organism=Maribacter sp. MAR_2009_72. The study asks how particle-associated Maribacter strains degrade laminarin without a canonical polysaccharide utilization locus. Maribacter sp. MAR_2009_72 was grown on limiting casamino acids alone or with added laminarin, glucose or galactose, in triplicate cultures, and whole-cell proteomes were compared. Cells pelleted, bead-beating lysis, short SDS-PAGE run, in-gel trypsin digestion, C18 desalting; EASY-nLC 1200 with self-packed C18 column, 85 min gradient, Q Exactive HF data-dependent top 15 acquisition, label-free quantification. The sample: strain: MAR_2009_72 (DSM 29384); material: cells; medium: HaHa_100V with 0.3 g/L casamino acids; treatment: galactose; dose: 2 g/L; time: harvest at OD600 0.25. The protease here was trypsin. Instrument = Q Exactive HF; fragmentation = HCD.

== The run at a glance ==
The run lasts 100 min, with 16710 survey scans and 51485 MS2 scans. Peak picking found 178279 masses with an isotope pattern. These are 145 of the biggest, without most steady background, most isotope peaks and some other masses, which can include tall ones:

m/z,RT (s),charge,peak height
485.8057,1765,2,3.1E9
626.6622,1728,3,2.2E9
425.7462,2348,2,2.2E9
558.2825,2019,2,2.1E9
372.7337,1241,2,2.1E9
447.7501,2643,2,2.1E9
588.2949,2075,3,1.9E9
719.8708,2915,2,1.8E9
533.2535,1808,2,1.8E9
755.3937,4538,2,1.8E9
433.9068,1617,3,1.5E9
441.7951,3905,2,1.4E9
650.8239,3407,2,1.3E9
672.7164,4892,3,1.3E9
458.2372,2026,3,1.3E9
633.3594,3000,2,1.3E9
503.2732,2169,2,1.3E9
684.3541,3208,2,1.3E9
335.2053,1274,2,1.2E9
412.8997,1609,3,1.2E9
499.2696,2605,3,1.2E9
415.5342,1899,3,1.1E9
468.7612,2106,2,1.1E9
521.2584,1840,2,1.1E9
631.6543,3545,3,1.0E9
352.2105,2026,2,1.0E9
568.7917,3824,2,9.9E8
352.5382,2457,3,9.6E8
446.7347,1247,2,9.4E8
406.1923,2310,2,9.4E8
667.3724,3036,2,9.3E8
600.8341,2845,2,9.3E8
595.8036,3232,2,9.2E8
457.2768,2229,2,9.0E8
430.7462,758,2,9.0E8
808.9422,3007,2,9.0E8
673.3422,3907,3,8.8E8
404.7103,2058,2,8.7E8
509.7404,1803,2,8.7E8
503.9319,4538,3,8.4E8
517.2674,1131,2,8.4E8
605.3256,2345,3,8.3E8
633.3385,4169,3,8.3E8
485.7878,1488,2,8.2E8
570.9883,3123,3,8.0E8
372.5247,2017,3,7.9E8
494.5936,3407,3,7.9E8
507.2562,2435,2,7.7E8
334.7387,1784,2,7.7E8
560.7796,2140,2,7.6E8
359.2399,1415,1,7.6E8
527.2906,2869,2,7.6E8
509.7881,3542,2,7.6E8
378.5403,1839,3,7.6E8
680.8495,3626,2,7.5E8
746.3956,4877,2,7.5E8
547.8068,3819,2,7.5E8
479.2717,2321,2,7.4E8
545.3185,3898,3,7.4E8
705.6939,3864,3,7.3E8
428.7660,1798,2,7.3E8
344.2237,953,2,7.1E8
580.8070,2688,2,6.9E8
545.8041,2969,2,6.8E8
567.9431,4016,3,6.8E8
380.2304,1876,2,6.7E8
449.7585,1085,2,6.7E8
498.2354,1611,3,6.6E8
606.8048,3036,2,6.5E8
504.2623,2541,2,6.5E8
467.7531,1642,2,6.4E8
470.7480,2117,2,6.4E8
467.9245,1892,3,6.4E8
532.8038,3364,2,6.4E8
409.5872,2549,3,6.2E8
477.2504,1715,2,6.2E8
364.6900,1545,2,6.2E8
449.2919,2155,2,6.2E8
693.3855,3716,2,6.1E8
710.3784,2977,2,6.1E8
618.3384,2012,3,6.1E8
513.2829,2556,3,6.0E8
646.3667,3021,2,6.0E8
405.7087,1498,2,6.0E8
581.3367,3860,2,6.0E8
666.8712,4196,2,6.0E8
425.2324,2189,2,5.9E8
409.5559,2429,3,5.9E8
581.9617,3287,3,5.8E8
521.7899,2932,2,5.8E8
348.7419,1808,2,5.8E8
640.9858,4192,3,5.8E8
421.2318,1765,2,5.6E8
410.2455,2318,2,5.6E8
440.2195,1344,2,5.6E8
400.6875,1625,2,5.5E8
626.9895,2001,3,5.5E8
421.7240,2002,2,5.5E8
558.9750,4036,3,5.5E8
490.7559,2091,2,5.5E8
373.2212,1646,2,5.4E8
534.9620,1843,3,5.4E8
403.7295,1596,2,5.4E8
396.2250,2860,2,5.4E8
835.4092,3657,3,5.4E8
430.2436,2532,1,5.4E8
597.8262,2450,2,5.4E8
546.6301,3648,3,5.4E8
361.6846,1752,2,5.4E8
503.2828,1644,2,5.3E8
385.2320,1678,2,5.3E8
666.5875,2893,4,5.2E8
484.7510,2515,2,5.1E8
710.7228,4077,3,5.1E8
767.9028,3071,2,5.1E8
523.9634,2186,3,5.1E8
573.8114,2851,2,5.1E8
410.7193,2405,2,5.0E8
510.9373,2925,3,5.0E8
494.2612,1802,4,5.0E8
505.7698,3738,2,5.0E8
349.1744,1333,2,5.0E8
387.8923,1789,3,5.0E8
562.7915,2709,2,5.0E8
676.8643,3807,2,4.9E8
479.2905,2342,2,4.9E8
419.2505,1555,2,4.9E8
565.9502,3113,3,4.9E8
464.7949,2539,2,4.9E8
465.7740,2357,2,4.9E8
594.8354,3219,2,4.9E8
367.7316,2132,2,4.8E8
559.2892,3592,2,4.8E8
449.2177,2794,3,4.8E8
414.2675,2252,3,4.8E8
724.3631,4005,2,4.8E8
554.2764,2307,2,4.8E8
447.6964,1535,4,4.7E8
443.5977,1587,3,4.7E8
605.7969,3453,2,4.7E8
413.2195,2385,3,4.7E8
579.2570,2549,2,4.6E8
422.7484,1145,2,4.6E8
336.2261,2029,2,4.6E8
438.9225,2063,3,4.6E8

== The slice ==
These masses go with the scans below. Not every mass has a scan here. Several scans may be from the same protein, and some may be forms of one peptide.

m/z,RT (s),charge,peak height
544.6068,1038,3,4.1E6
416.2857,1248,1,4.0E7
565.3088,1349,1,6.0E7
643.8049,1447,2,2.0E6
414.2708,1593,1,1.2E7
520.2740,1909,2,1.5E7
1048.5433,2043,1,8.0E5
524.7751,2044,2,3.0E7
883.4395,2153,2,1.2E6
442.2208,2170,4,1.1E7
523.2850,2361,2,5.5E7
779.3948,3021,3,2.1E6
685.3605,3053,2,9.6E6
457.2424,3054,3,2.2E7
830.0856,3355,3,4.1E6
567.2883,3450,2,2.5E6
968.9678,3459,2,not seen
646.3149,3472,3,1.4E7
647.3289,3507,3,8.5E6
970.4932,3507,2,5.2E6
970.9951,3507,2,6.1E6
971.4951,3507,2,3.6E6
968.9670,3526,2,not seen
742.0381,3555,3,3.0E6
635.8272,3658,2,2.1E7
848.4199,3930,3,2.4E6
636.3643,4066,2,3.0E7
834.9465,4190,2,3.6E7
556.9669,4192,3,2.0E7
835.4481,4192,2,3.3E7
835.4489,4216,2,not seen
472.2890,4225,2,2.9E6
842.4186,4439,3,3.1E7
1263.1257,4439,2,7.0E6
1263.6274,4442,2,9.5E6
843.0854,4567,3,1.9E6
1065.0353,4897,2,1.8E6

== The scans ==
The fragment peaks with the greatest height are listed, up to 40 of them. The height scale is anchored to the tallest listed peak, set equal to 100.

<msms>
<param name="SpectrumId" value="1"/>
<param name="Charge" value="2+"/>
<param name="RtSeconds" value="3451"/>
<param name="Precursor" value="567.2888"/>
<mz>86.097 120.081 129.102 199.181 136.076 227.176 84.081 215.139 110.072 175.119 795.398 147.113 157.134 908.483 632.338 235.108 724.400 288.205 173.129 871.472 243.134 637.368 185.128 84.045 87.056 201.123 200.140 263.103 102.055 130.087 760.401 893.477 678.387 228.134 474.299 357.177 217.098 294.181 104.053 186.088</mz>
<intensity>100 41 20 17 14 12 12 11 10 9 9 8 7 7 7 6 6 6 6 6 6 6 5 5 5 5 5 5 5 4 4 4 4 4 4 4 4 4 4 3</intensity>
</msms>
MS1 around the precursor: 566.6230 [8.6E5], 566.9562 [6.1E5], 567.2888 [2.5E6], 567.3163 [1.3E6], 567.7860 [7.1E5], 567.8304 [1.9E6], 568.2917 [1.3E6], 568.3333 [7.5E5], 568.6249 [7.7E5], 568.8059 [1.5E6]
Annotation: 120.081 = F immonium | 136.076 = Y immonium | 175.119 = y1 | 235.108 = a2 | 263.103 = b2 | 474.299 = y4 | 637.368 = y5 | 724.400 = y6 | 871.472 = y7
Possible sequences:
#1 FDFSYTVVR: 90%

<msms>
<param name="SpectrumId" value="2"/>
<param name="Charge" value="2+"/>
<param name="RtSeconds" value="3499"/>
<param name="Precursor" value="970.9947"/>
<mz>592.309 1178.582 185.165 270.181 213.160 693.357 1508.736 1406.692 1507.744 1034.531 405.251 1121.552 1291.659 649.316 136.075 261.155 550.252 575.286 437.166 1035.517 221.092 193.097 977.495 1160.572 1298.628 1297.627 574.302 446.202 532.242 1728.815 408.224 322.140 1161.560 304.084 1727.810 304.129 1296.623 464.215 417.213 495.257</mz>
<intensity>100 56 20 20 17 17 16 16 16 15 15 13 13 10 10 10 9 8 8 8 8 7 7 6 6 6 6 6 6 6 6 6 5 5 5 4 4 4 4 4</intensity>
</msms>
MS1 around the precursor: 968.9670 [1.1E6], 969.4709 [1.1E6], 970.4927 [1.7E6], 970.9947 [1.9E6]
Annotation: 136.075 = Y immonium | 185.165 = a2 | 193.097 = internal GY-CO | 213.160 = b2 | 221.092 = internal GY | 261.155 = y2 | 270.181 = b3 | 304.129 = internal GYT-H2O | 322.140 = internal GYT | 408.224 = y3 | 437.166 = internal GYTD | 446.202 = internal PSFN | 495.257 = y4 | 574.302 = y5-H2O | 575.286 = y5-NH3 | 592.309 = y5 | 649.316 = b6 | 693.357 = y6 | 977.495 = y9 | 1034.531 = y10 | 1121.552 = y11 | 1160.572 = y12-H2O | 1161.560 = y12-NH3 | 1178.582 = y12 | 1291.659 = y13 | 1406.692 = y14 | 1507.744 = y15 | 1508.736 = y15 M+1 | 1727.810 = y17 | 1728.815 = y17 M+1
Possible sequences:
#1 VLGYTDIGSGGNLTPSFNK via the M+1 peak: 99%

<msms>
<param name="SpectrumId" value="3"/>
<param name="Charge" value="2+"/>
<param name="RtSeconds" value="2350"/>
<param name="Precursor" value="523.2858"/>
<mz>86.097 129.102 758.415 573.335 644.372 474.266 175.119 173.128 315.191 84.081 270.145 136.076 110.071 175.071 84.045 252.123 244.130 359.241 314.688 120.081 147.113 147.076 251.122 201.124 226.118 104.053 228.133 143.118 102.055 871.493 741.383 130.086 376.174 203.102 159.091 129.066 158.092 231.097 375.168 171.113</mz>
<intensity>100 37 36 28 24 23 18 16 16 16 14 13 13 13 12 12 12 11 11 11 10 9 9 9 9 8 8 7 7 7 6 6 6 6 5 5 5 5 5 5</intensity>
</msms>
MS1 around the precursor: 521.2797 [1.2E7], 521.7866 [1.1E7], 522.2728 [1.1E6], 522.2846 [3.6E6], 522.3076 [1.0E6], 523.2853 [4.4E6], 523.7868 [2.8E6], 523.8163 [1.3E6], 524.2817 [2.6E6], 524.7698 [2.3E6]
Annotation: 86.097 = L/I immonium | 143.118 = internal AV-CO | 147.076 = a2 | 158.092 = y1-NH3 | 171.113 = internal AV | 173.128 = internal SL-CO | 175.071 = b2 | 175.119 = y1 | 201.124 = internal SL | 228.133 = internal LN | 270.145 = b3-H2O | 359.241 = y3 | 474.266 = y4 | 573.335 = y5 | 644.372 = y6 | 741.383 = y7-NH3 | 758.415 = y7 | 871.493 = y8
Possible sequences:
#1 SSLNAVDALR: 99%

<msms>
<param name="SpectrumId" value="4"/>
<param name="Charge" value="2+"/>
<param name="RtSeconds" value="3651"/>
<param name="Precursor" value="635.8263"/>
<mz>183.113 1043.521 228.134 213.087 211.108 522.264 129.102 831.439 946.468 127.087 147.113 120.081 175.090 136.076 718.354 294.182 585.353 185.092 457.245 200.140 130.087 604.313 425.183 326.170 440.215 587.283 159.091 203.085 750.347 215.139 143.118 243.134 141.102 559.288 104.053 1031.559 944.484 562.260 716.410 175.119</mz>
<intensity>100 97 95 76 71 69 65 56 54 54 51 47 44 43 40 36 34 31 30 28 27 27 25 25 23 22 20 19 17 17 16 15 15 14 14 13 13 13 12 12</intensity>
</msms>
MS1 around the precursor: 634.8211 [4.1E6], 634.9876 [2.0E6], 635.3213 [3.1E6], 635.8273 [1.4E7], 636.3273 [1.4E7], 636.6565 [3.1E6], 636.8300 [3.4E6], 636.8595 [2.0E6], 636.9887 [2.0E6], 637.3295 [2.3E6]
Annotation: 120.081 = F immonium | 129.102 = y1-H2O | 130.087 = y1-NH3 | 136.076 = Y immonium | 147.113 = y1 | 185.092 = internal PD-CO | 200.140 = a2 | 211.108 = b2-NH3 | 213.087 = internal PD | 228.134 = b2 | 294.182 = y2 | 326.170 = internal PDI | 425.183 = internal NFY | 440.215 = b4 | 457.245 = y3 | 522.264 = y8²⁺ | 587.283 = y4-NH3 | 604.313 = y4 | 718.354 = y5 | 750.347 = internal PDINFY | 831.439 = y6 | 946.468 = y7 | 1043.521 = y8
Possible sequences:
#1 LNPDINFYFK: 99%

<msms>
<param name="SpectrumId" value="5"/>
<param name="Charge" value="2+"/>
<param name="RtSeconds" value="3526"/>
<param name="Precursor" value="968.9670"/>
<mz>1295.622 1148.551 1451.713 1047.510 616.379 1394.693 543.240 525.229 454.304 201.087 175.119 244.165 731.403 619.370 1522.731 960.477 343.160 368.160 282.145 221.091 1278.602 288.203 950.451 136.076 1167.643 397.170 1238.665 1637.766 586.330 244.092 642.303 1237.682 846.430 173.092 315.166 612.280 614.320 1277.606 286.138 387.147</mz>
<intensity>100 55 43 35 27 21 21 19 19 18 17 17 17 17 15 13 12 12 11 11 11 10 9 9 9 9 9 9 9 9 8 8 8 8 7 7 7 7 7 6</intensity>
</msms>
Annotation: no ion series assigned
Possible sequences: unidentified

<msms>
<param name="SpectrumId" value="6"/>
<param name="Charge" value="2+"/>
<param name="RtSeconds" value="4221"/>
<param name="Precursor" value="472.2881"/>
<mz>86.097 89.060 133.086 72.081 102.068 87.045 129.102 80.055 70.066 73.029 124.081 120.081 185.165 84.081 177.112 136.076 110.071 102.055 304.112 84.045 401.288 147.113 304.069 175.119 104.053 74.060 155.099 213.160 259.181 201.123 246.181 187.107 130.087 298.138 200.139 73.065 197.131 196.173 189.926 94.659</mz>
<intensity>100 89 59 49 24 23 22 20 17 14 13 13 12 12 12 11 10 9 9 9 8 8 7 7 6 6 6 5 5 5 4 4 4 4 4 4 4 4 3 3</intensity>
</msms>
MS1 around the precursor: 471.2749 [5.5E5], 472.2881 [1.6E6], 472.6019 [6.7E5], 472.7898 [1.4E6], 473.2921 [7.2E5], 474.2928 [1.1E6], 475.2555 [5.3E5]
Annotation: no ion series assigned
Possible sequences: no peptide assigned

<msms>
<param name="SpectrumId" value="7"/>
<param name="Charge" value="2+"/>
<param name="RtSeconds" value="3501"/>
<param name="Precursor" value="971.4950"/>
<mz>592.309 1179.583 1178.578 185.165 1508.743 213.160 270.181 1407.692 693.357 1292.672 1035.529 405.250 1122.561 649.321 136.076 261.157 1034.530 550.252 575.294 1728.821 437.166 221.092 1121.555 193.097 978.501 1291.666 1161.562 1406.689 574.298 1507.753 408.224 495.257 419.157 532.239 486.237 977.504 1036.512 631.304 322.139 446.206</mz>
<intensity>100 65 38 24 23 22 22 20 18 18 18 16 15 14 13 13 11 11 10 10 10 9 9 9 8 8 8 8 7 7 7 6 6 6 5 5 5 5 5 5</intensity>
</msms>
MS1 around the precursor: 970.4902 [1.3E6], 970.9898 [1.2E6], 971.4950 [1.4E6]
Annotation: 136.076 = Y immonium | 185.165 = a2 | 193.097 = internal GY-CO | 213.160 = b2 | 221.092 = internal GY | 261.157 = y2 | 270.181 = b3 | 322.139 = internal GYT | 408.224 = y3 | 437.166 = internal GYTD | 446.206 = internal PSFN | 495.257 = y4 | 574.298 = y5-H2O | 592.309 = y5 | 631.304 = b6-H2O | 649.321 = b6 | 693.357 = y6 | 977.504 = y9 | 978.501 = y9 M+1 | 1034.530 = y10 | 1035.529 = y10 M+1 | 1121.555 = y11 | 1122.561 = y11 M+1 | 1161.562 = y12-NH3 | 1178.578 = y12 | 1179.583 = y12 M+1 | 1291.666 = y13 | 1292.672 = y13 M+1 | 1406.689 = y14 | 1407.692 = y14 M+1
Possible sequences:
#1 VLGYTDIGSGGNLTPSFNK via the M+2 peak: 99%

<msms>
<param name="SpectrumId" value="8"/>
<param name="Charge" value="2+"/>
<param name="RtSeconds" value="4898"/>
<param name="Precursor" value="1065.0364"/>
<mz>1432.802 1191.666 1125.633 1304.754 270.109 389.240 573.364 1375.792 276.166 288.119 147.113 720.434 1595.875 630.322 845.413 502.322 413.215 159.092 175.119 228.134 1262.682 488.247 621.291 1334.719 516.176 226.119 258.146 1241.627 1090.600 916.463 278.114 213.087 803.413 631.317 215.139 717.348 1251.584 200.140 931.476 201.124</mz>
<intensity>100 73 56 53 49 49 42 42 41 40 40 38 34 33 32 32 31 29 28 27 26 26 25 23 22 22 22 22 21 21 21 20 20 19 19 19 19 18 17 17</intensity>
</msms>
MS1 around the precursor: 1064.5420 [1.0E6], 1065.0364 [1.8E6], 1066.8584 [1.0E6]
Annotation: 147.113 = y1 | 215.139 = internal LT | 258.146 = y2-H2O | 270.109 = b3-H2O | 278.114 = internal NY | 288.119 = b3 | 389.240 = y3 | 502.322 = y4 | 516.176 = b5-NH3 | 573.364 = y5 | 720.434 = y6 | 1090.600 = y9 | 1191.666 = y10 | 1304.754 = y11 | 1375.792 = y12 | 1432.802 = y13 | 1595.875 = y14
Possible sequences:
#1 GTEMNYGALTEQLFAILEK via the M+1 peak: 98%

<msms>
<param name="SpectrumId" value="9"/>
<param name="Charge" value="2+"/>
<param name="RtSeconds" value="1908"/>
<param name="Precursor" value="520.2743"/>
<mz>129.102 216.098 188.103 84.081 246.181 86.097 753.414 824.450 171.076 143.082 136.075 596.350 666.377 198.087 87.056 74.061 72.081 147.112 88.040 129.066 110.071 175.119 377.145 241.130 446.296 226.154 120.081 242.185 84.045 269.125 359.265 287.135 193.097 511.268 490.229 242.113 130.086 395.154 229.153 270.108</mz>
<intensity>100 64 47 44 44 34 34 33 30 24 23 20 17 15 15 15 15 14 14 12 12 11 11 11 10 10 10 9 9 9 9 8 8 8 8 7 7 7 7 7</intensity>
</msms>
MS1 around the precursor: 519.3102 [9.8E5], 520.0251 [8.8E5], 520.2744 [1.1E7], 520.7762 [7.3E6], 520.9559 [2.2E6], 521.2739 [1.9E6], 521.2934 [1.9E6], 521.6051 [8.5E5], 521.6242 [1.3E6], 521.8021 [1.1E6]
Annotation: 72.081 = V immonium | 74.061 = T immonium | 84.081 = K-NH3 immonium | 86.097 = L/I immonium | 87.056 = a1 | 136.075 = Y immonium | 188.103 = a2 | 198.087 = b2-H2O | 216.098 = b2 | 229.153 = y2-NH3 | 242.185 = internal IK | 246.181 = y2 | 269.125 = b3-H2O | 270.108 = b3-NH3 | 287.135 = b3 | 359.265 = y3 | 395.154 = internal SGYS | 446.296 = y4 | 511.268 = precursor-H2O²⁺ | 666.377 = y6 | 753.414 = y7 | 824.450 = y8
Possible sequences:
#1 NTASGYSIKV: 99%

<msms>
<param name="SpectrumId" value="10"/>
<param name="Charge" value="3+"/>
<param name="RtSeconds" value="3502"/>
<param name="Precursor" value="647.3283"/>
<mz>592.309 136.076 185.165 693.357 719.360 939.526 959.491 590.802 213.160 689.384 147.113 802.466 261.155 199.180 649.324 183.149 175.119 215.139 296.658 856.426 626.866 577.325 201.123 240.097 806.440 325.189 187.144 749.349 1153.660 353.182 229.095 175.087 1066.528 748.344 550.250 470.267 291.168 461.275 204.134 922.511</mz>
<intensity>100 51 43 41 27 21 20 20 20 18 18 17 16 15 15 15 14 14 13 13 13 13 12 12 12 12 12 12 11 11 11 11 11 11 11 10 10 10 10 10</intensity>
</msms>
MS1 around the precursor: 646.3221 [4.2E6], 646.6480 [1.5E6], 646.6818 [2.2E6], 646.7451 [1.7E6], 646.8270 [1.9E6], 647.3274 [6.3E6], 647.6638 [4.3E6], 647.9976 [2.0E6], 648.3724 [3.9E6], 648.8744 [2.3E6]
Annotation: 136.076 = Y immonium | 147.113 = y1 | 185.165 = a2 | 187.144 = internal LT-CO | 213.160 = b2 | 215.139 = internal LT | 229.095 = internal GGN | 261.155 = y2 | 296.658 = y5²⁺ | 592.309 = y5 | 649.324 = b6 | 693.357 = y6 | 806.440 = y7 | 959.491 = y9-H2O
Possible sequences:
#1 VLGYTDIGSGGNLTPSFNK: 90%

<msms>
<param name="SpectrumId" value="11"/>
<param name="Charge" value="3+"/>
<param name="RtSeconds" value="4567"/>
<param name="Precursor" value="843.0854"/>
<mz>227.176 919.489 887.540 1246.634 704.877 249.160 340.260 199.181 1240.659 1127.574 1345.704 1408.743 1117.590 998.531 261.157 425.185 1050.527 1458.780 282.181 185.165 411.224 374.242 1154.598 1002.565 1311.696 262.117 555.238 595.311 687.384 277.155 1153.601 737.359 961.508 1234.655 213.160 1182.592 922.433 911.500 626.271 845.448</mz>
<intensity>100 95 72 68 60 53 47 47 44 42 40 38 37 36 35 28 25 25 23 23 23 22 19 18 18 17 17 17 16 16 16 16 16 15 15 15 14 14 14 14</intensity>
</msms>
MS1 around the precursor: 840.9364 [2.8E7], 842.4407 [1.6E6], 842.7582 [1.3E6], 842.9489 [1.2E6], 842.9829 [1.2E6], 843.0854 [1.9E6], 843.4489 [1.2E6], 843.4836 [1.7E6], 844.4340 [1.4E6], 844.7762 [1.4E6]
Annotation: 262.117 = b2 | 425.185 = b3 | 595.311 = y5 | 737.359 = b6 | 919.489 = y8 | 1050.527 = y9 | 1234.655 = y11
Possible sequences:
#1 FNYIAQPGDEGVALMPNIGIYDK via the M+2 peak: 90%

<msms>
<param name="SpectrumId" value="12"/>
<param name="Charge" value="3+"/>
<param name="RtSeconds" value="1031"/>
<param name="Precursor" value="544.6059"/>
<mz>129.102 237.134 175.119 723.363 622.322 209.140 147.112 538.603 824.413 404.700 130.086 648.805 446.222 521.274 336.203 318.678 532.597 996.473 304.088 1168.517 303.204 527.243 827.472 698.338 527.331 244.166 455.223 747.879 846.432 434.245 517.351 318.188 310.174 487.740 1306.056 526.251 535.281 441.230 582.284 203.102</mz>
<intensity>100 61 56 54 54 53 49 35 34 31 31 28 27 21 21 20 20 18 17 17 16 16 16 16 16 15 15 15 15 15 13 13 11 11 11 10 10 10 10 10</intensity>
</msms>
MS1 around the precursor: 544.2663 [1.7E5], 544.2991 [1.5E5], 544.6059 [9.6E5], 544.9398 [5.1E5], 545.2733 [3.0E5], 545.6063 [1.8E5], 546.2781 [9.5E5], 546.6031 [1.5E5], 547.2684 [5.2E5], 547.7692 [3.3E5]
Annotation: 129.102 = y1-H2O | 130.086 = y1-NH3 | 147.112 = y1 | 203.102 = internal TT | 209.140 = a2 | 237.134 = b2 | 303.204 = y3 | 318.188 = b3-H2O | 318.678 = b6²⁺ | 336.203 = b3 | 404.700 = b8²⁺ | 434.245 = y4 | 446.222 = b9-H2O²⁺ | 455.223 = b9²⁺ | 521.274 = y5 | 538.603 = precursor-H2O³⁺ | 622.322 = y6 | 648.805 = y13²⁺ | 698.338 = y14²⁺ | 723.363 = y7 | 747.879 = y15²⁺ | 824.413 = y8 | 996.473 = y10 | 1168.517 = y12
Possible sequences:
#1 HVVKGDGDTTTSMGVK: 99%

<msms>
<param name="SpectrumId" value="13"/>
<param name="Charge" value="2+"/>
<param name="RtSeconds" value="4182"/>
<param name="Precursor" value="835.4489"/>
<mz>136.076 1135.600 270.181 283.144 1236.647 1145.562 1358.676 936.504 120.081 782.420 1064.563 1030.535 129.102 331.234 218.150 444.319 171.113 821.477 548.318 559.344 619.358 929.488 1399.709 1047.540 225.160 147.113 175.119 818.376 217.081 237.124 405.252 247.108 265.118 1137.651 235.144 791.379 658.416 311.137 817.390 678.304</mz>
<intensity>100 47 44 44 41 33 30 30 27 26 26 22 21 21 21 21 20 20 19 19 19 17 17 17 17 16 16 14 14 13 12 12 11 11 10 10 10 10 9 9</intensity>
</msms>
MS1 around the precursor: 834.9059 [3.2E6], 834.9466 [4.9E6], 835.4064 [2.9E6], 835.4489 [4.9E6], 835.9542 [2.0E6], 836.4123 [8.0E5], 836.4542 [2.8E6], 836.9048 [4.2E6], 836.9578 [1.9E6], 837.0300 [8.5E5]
Annotation: 129.102 = y1-H2O | 136.076 = Y immonium | 147.113 = y1 | 171.113 = b2 | 218.150 = y2 | 237.124 = internal YT-CO | 247.108 = internal YT-H2O | 265.118 = internal YT | 270.181 = b3 | 331.234 = y3 | 444.319 = y4 | 559.344 = y5 | 658.416 = y6 | 821.477 = y7 | 936.504 = y8 | 1047.540 = y9-NH3 | 1064.563 = y9 | 1135.600 = y10 | 1236.647 = y11 | 1399.709 = y12
Possible sequences:
#1 LGVYTAQDYVDILAK via the M+1 peak: 99%

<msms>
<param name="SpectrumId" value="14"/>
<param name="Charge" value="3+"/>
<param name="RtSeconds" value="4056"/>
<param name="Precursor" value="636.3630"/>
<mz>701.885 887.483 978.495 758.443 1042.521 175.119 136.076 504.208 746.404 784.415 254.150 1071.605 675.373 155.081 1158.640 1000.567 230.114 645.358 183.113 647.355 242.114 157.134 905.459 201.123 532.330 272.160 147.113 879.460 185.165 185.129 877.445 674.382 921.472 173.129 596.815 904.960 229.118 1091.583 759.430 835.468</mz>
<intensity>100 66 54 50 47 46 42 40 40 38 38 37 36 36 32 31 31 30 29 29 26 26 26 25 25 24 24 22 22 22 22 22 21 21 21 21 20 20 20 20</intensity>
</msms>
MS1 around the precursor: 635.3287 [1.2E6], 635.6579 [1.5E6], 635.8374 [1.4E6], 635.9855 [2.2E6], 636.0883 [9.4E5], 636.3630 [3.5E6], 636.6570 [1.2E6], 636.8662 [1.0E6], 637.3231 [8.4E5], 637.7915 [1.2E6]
Annotation: no ion series assigned
Possible sequences: unidentified

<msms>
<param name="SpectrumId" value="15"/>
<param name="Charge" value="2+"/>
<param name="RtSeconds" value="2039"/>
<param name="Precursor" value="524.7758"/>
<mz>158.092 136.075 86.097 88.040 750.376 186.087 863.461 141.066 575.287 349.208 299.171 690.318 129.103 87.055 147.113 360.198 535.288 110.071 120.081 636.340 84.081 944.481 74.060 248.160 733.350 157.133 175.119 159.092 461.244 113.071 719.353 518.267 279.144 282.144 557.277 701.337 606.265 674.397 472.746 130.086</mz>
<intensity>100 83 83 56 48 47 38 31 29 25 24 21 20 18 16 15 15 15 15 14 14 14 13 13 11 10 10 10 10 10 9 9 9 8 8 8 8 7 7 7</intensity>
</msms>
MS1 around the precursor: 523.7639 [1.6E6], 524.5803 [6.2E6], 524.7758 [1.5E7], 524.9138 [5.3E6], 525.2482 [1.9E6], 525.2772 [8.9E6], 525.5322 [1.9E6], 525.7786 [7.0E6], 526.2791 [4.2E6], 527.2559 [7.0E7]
Annotation: 74.060 = T immonium | 84.081 = K-NH3 immonium | 86.097 = L/I immonium | 87.055 = a1 | 129.103 = y1-H2O | 130.086 = y1-NH3 | 147.113 = y1 | 158.092 = a2 | 159.092 = W immonium | 186.087 = b2 | 248.160 = y2 | 282.144 = b3-NH3 | 299.171 = b3 | 349.208 = y3 | 535.288 = y4 | 636.340 = y5 | 733.350 = y6-NH3 | 750.376 = y6 | 863.461 = y7
Possible sequences:
#1 NALNTWTTK: 99%
Probably co-isolated: FGHTYLYDGGTGQR (3+, m/z 524.58): 175.119 = y1 | 360.198 = y3 | 461.244 = y4 | 518.267 = y5 | 575.287 = y6 | 606.265 = b5 | 690.318 = y7 | 719.353 = b6

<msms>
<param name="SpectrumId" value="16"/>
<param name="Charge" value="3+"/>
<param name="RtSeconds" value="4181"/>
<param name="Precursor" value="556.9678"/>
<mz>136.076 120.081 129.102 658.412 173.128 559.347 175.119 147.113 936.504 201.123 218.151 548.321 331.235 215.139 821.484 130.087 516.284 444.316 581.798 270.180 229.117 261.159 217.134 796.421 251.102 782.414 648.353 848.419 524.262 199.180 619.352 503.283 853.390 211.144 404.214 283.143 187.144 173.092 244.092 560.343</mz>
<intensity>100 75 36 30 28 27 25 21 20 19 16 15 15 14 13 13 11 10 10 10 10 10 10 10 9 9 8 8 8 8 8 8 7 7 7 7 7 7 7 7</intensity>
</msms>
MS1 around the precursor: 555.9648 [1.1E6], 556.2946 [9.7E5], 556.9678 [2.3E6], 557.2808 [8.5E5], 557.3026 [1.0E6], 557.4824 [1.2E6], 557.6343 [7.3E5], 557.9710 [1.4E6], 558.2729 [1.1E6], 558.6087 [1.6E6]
Annotation: 129.102 = y1-H2O | 130.087 = y1-NH3 | 136.076 = Y immonium | 147.113 = y1 | 173.092 = internal TA | 201.123 = y2-NH3 | 218.151 = y2 | 229.117 = internal DI | 244.092 = internal QD | 270.180 = b3 | 331.235 = y3 | 444.316 = y4 | 516.284 = b5-H2O | 559.347 = y5 | 658.412 = y6 | 821.484 = y7 | 848.419 = b8 | 936.504 = y8
Possible sequences:
#1 LGVYTAQDYVDILAK: 99%

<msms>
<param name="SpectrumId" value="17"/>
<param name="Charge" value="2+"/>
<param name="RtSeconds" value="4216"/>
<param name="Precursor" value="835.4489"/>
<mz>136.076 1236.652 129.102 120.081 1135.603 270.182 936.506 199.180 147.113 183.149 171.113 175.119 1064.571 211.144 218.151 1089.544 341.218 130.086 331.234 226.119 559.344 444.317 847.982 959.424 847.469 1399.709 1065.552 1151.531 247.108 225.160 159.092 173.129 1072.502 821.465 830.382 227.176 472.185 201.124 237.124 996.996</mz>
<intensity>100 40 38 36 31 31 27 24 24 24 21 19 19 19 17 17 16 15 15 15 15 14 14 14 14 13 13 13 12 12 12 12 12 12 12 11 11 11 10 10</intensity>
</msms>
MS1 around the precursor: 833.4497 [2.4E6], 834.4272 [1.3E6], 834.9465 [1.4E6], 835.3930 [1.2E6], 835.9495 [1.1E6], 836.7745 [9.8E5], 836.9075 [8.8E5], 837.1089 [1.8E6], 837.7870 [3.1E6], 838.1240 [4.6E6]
Annotation: 129.102 = y1-H2O | 130.086 = y1-NH3 | 136.076 = Y immonium | 147.113 = y1 | 171.113 = b2 | 199.180 = internal IL-CO | 201.124 = y2-NH3 | 218.151 = y2 | 227.176 = internal IL | 270.182 = b3 | 331.234 = y3 | 444.317 = y4 | 559.344 = y5 | 936.506 = y8 | 1064.571 = y9 | 1135.603 = y10 | 1236.652 = y11 | 1399.709 = y12
Possible sequences:
#1 LGVYTAQDYVDILAK via the M+1 peak: 99%

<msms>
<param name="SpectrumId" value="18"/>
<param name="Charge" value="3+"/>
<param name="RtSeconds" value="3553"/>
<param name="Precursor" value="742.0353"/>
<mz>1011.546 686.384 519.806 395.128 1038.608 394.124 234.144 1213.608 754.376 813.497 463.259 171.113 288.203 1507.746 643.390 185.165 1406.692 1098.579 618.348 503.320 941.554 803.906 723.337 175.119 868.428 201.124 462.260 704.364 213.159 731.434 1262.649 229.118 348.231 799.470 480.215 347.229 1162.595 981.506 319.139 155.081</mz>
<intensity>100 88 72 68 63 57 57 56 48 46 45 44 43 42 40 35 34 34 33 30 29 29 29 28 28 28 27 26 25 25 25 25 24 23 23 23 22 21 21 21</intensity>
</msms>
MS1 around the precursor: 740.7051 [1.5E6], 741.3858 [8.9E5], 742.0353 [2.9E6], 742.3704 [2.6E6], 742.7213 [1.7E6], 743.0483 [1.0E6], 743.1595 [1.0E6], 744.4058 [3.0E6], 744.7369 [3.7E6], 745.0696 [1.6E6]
Annotation: 171.113 = b2 | 319.139 = internal NGF | 503.320 = y4 | 618.348 = y5 | 731.434 = y6 | 754.376 = y14²⁺ | 803.906 = y15²⁺ | 868.428 = y16-H2O²⁺ | 1262.649 = y11 | 1406.692 = y13 | 1507.746 = y14
Possible sequences:
#1 GIENGFVTGSSSDELIDLKDK: 90%

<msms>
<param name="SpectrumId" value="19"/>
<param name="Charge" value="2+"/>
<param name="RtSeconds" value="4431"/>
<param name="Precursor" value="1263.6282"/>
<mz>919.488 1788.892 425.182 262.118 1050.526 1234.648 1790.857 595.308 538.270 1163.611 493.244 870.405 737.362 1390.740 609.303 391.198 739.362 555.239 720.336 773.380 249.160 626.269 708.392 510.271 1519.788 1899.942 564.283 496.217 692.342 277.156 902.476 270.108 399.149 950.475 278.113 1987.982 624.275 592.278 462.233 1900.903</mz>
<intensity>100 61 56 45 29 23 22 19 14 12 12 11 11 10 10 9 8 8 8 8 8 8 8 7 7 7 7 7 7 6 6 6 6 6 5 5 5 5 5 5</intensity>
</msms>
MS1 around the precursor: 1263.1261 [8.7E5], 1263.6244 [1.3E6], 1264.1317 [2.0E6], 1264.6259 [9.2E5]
Annotation: 249.160 = internal YI-CO | 262.118 = b2 | 270.108 = internal PGD | 277.156 = internal YI | 278.113 = internal NY | 391.198 = internal NYI | 399.149 = internal PGDE | 425.182 = b3 | 462.233 = internal NYIA | 510.271 = a4 | 538.270 = b4 | 555.239 = internal PGDEGV | 592.278 = b5-NH3 | 595.308 = y5 | 609.303 = b5 | 708.392 = y6 | 720.336 = b6-NH3 | 737.362 = b6 | 919.488 = y8 | 1050.526 = y9 | 1163.611 = y10 | 1234.648 = y11 | 1390.740 = y13 | 1519.788 = y14 | 1788.892 = y17
Possible sequences:
#1 FNYIAQPGDEGVALMPNIGIYDK via the M+1 peak: 99%

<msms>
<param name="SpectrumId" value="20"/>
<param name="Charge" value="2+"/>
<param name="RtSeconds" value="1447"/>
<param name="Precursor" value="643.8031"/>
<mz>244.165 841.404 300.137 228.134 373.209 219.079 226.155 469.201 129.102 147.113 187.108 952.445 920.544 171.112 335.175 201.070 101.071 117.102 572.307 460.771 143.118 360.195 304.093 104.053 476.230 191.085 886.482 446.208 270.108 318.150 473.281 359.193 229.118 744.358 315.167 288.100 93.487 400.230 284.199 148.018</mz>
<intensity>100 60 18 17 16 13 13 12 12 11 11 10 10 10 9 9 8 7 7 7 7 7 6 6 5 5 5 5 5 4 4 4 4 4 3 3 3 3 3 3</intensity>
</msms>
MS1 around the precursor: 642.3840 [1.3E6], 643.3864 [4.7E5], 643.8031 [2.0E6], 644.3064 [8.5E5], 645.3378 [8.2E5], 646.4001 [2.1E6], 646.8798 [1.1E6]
Annotation: 101.071 = Q immonium | 104.053 = M immonium | 129.102 = y1-H2O | 147.113 = y1 | 191.085 = a2 | 201.070 = b2-H2O | 219.079 = b2 | 270.108 = internal PGD | 300.137 = b3-H2O | 315.167 = internal SVQ | 318.150 = b3 | 373.209 = y3 | 446.208 = b4 | 476.230 = y9-H2O²⁺ | 572.307 = y5 | 744.358 = y7 | 841.404 = y8 | 952.445 = y9-NH3
Possible sequences:
#1 MSVQPGDAQPEK: 95%

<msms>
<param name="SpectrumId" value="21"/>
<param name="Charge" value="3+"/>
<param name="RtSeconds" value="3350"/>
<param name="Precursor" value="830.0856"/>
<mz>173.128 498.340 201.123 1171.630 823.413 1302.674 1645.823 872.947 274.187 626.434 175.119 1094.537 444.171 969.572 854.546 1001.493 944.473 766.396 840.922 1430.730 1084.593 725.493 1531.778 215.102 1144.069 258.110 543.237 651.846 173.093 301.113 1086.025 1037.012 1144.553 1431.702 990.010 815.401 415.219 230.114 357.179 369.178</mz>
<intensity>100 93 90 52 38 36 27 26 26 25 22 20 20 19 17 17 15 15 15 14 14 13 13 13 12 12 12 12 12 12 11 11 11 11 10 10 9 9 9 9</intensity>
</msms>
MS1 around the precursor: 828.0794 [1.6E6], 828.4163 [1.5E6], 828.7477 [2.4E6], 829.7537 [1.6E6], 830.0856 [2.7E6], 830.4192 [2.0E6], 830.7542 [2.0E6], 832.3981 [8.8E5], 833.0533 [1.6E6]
Annotation: 173.093 = b2 | 175.119 = y1 | 274.187 = y2 | 840.922 = y13²⁺ | 990.010 = y16²⁺
Possible sequences:
#1 TASSYGLQPYHFYVIEDKDVR: 65%

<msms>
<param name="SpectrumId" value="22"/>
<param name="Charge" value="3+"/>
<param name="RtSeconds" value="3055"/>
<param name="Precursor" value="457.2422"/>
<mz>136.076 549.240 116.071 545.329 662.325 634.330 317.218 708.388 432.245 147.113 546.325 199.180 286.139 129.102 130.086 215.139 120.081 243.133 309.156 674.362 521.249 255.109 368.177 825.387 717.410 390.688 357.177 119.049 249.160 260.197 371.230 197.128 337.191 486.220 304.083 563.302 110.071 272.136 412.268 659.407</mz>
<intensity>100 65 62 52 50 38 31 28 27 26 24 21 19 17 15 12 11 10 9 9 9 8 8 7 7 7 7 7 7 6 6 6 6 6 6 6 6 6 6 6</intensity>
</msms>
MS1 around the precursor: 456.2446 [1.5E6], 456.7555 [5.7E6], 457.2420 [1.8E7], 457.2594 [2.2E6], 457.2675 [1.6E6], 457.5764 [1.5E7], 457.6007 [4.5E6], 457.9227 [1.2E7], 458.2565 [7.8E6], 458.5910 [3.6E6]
Annotation: 129.102 = y1-H2O | 130.086 = y1-NH3 | 136.076 = Y immonium | 147.113 = y1 | 255.109 = b2-NH3 | 260.197 = y2 | 272.136 = b2 | 286.139 = internal LDG | 317.218 = y3 | 432.245 = y4 | 521.249 = a4 | 545.329 = y5 | 549.240 = b4 | 634.330 = a5 | 662.325 = b5 | 708.388 = y6 | 825.387 = b6
Possible sequences:
#1 DRYNLYLDGLK: 99%

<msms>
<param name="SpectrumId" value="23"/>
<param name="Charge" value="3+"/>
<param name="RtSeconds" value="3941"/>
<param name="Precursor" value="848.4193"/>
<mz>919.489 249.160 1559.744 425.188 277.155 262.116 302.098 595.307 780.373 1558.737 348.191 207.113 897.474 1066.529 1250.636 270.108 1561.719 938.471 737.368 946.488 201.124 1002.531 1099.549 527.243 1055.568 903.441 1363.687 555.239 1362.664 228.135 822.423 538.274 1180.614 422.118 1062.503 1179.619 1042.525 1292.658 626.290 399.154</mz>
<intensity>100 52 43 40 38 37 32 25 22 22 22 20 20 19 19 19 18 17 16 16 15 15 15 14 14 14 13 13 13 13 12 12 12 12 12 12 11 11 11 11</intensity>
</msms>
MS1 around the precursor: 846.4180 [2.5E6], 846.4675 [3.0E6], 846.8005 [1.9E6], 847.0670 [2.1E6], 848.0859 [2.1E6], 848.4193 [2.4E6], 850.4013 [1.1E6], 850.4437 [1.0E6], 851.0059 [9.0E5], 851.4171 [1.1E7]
Annotation: 228.135 = internal GVA | 262.116 = b2 | 270.108 = internal PGD | 302.098 = internal GDE | 348.191 = internal YIA | 399.154 = internal PGDE | 425.188 = b3 | 538.274 = b4 | 555.239 = internal PGDEGV | 595.307 = y5 | 737.368 = b6 | 822.423 = y7 | 919.489 = y8 | 1002.531 = y9-CH4SO | 1066.529 = y9 | 1179.619 = y10 | 1180.614 = y10 M+1 | 1250.636 = y11
Possible sequences:
#1 FNYIAQPGDEGVALM[Oxidation]PNIGIYDK via the M+2 peak: 90%

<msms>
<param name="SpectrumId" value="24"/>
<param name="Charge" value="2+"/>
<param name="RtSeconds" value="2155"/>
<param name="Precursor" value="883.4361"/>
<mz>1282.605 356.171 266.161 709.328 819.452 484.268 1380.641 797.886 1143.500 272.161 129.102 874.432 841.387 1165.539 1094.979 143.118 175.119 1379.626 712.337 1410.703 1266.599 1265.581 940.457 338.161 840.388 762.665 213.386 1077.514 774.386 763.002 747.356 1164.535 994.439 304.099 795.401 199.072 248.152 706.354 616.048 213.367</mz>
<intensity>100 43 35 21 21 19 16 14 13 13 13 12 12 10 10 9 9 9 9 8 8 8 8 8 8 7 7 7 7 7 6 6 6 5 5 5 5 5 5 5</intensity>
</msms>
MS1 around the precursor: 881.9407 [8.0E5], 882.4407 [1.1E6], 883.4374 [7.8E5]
Annotation: 175.119 = y1 | 266.161 = internal HK | 338.161 = b3-H2O | 356.171 = b3 | 484.268 = b4 | 709.328 = y6 | 774.386 = y13²⁺ | 874.432 = precursor-H2O²⁺ | 1265.581 = y11-NH3 | 1282.605 = y11 | 1410.703 = y12
Possible sequences:
#1 FAHKPFTLDGNAYER: 90%

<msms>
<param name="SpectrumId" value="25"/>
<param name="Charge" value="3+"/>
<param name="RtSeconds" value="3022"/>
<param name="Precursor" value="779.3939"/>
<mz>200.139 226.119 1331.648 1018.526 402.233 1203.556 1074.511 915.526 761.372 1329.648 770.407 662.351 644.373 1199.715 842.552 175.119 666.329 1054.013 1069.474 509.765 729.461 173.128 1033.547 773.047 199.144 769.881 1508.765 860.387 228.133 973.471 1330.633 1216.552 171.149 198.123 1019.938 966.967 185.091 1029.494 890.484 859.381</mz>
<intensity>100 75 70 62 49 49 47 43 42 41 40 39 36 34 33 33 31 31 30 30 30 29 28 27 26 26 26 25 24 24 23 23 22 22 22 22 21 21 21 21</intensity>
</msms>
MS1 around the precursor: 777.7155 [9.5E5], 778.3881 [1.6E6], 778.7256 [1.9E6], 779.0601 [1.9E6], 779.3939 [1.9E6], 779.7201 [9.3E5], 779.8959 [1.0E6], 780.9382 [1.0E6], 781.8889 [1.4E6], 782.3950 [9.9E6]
Annotation: no ion series assigned
Possible sequences: none found

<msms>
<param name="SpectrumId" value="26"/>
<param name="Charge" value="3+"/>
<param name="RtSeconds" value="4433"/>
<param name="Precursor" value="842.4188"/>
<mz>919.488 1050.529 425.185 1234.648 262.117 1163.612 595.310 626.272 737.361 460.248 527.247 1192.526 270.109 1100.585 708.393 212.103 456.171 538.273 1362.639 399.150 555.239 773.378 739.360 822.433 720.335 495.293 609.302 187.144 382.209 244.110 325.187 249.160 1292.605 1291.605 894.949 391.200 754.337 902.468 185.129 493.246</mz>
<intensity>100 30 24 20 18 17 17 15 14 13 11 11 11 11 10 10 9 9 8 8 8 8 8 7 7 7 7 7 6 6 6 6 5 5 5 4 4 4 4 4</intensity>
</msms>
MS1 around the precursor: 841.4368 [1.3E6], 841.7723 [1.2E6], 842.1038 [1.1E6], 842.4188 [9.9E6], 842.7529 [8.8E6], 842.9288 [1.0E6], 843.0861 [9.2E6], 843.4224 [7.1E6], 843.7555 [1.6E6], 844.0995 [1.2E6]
Annotation: 185.129 = internal IA | 212.103 = internal PN | 244.110 = b2-H2O | 262.117 = b2 | 270.109 = internal PGD | 325.187 = internal PNI | 382.209 = internal PNIG | 391.200 = internal NYI | 399.150 = internal PGDE | 425.185 = b3 | 456.171 = internal PGDEG | 460.248 = y8²⁺ | 495.293 = internal PNIGI | 538.273 = b4 | 555.239 = internal PGDEGV | 595.310 = y5 | 609.302 = b5 | 708.393 = y6 | 720.335 = b6-NH3 | 737.361 = b6 | 822.433 = y7 | 894.949 = y17²⁺ | 902.468 = y8-NH3 | 919.488 = y8 | 1050.529 = y9 | 1163.612 = y10 | 1192.526 = b11 | 1234.648 = y11 | 1291.605 = b12 | 1292.605 = b12 M+1 | 1362.639 = b13
Possible sequences:
#1 FNYIAQPGDEGVALMPNIGIYDK: 99%

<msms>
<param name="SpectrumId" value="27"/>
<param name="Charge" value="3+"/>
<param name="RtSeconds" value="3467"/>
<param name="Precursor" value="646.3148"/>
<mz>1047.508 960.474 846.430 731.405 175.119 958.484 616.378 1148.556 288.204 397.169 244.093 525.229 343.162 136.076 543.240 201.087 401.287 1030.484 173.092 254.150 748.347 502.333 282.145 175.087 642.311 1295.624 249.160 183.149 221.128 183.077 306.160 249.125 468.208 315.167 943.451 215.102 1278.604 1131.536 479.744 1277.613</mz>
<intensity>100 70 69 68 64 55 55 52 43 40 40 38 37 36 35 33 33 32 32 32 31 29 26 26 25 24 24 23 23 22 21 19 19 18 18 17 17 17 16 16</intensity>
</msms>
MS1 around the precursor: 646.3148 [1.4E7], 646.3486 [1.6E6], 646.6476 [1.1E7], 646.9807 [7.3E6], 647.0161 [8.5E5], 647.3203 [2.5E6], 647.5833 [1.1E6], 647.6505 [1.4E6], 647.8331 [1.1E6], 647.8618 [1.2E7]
Annotation: no ion series assigned
Possible sequences: none found

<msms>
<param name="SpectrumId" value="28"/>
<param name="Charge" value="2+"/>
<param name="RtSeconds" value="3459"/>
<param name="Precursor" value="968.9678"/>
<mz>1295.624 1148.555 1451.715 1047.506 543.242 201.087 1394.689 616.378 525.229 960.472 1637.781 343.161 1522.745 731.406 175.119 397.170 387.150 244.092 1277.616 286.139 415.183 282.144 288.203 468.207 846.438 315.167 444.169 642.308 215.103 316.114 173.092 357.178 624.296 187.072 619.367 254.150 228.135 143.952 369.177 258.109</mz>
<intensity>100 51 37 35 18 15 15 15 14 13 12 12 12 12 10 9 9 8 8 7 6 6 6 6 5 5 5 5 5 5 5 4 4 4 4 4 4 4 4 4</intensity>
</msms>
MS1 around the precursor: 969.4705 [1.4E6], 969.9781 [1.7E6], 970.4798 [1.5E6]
Annotation: no ion series assigned
Possible sequences: unidentified

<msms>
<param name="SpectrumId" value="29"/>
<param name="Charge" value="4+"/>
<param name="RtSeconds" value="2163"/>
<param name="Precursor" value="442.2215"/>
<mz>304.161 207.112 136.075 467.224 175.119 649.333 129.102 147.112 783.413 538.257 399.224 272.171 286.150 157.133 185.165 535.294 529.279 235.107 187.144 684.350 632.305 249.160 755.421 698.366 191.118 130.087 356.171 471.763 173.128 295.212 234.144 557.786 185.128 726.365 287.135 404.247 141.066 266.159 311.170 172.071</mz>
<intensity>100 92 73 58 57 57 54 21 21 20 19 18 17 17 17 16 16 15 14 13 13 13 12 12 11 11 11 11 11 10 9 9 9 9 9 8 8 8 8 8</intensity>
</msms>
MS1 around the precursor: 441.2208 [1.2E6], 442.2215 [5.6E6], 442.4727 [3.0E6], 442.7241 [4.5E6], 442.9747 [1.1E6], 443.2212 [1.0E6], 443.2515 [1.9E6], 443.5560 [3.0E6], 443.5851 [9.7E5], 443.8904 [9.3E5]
Annotation: 136.075 = Y immonium | 172.071 = internal GN | 175.119 = y1 | 191.118 = a2 | 207.112 = internal AY-CO | 235.107 = internal AY | 266.159 = internal HK | 286.150 = y2-H2O | 287.135 = y2-NH3 | 304.161 = y2 | 356.171 = b3 | 467.224 = y3 | 471.763 = b8²⁺ | 529.279 = b9²⁺ | 538.257 = y4 | 557.786 = b10²⁺
Possible sequences:
#1 FAHKPFTLDGNAYER: 99%

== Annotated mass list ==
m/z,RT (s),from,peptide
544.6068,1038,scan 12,HVVKGDGDTTTSMGVK
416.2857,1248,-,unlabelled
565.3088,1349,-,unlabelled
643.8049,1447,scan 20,MSVQPGDAQPEK
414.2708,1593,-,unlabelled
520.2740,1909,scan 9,NTASGYSIKV
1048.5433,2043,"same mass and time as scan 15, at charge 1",NALNTWTTK
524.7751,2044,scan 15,NALNTWTTK
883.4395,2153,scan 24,FAHKPFTLDGNAYER
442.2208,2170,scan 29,FAHKPFTLDGNAYER
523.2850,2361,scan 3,SSLNAVDALR
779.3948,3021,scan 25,unlabelled
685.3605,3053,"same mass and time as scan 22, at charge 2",DRYNLYLDGLK
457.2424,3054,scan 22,DRYNLYLDGLK
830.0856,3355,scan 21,TASSYGLQPYHFYVIEDKDVR (uncertain)
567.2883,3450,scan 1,FDFSYTVVR
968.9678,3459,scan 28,unlabelled
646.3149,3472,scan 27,unlabelled
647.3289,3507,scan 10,VLGYTDIGSGGNLTPSFNK
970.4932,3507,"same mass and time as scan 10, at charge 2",VLGYTDIGSGGNLTPSFNK
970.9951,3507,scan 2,VLGYTDIGSGGNLTPSFNK via the M+1 peak
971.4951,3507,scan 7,VLGYTDIGSGGNLTPSFNK via the M+2 peak
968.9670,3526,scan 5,unlabelled
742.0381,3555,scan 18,GIENGFVTGSSSDELIDLKDK
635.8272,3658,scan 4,LNPDINFYFK
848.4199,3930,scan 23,FNYIAQPGDEGVALM[Oxidation]PNIGIYDK via the M+2 peak
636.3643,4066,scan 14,unlabelled
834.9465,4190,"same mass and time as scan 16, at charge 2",LGVYTAQDYVDILAK
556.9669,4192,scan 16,LGVYTAQDYVDILAK
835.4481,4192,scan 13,LGVYTAQDYVDILAK via the M+1 peak
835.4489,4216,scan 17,LGVYTAQDYVDILAK via the M+1 peak
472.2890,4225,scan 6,unlabelled
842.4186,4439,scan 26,FNYIAQPGDEGVALMPNIGIYDK
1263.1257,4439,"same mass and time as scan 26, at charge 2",FNYIAQPGDEGVALMPNIGIYDK
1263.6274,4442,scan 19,FNYIAQPGDEGVALMPNIGIYDK via the M+1 peak
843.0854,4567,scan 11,FNYIAQPGDEGVALMPNIGIYDK via the M+2 peak
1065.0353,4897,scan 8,GTEMNYGALTEQLFAILEK via the M+1 peak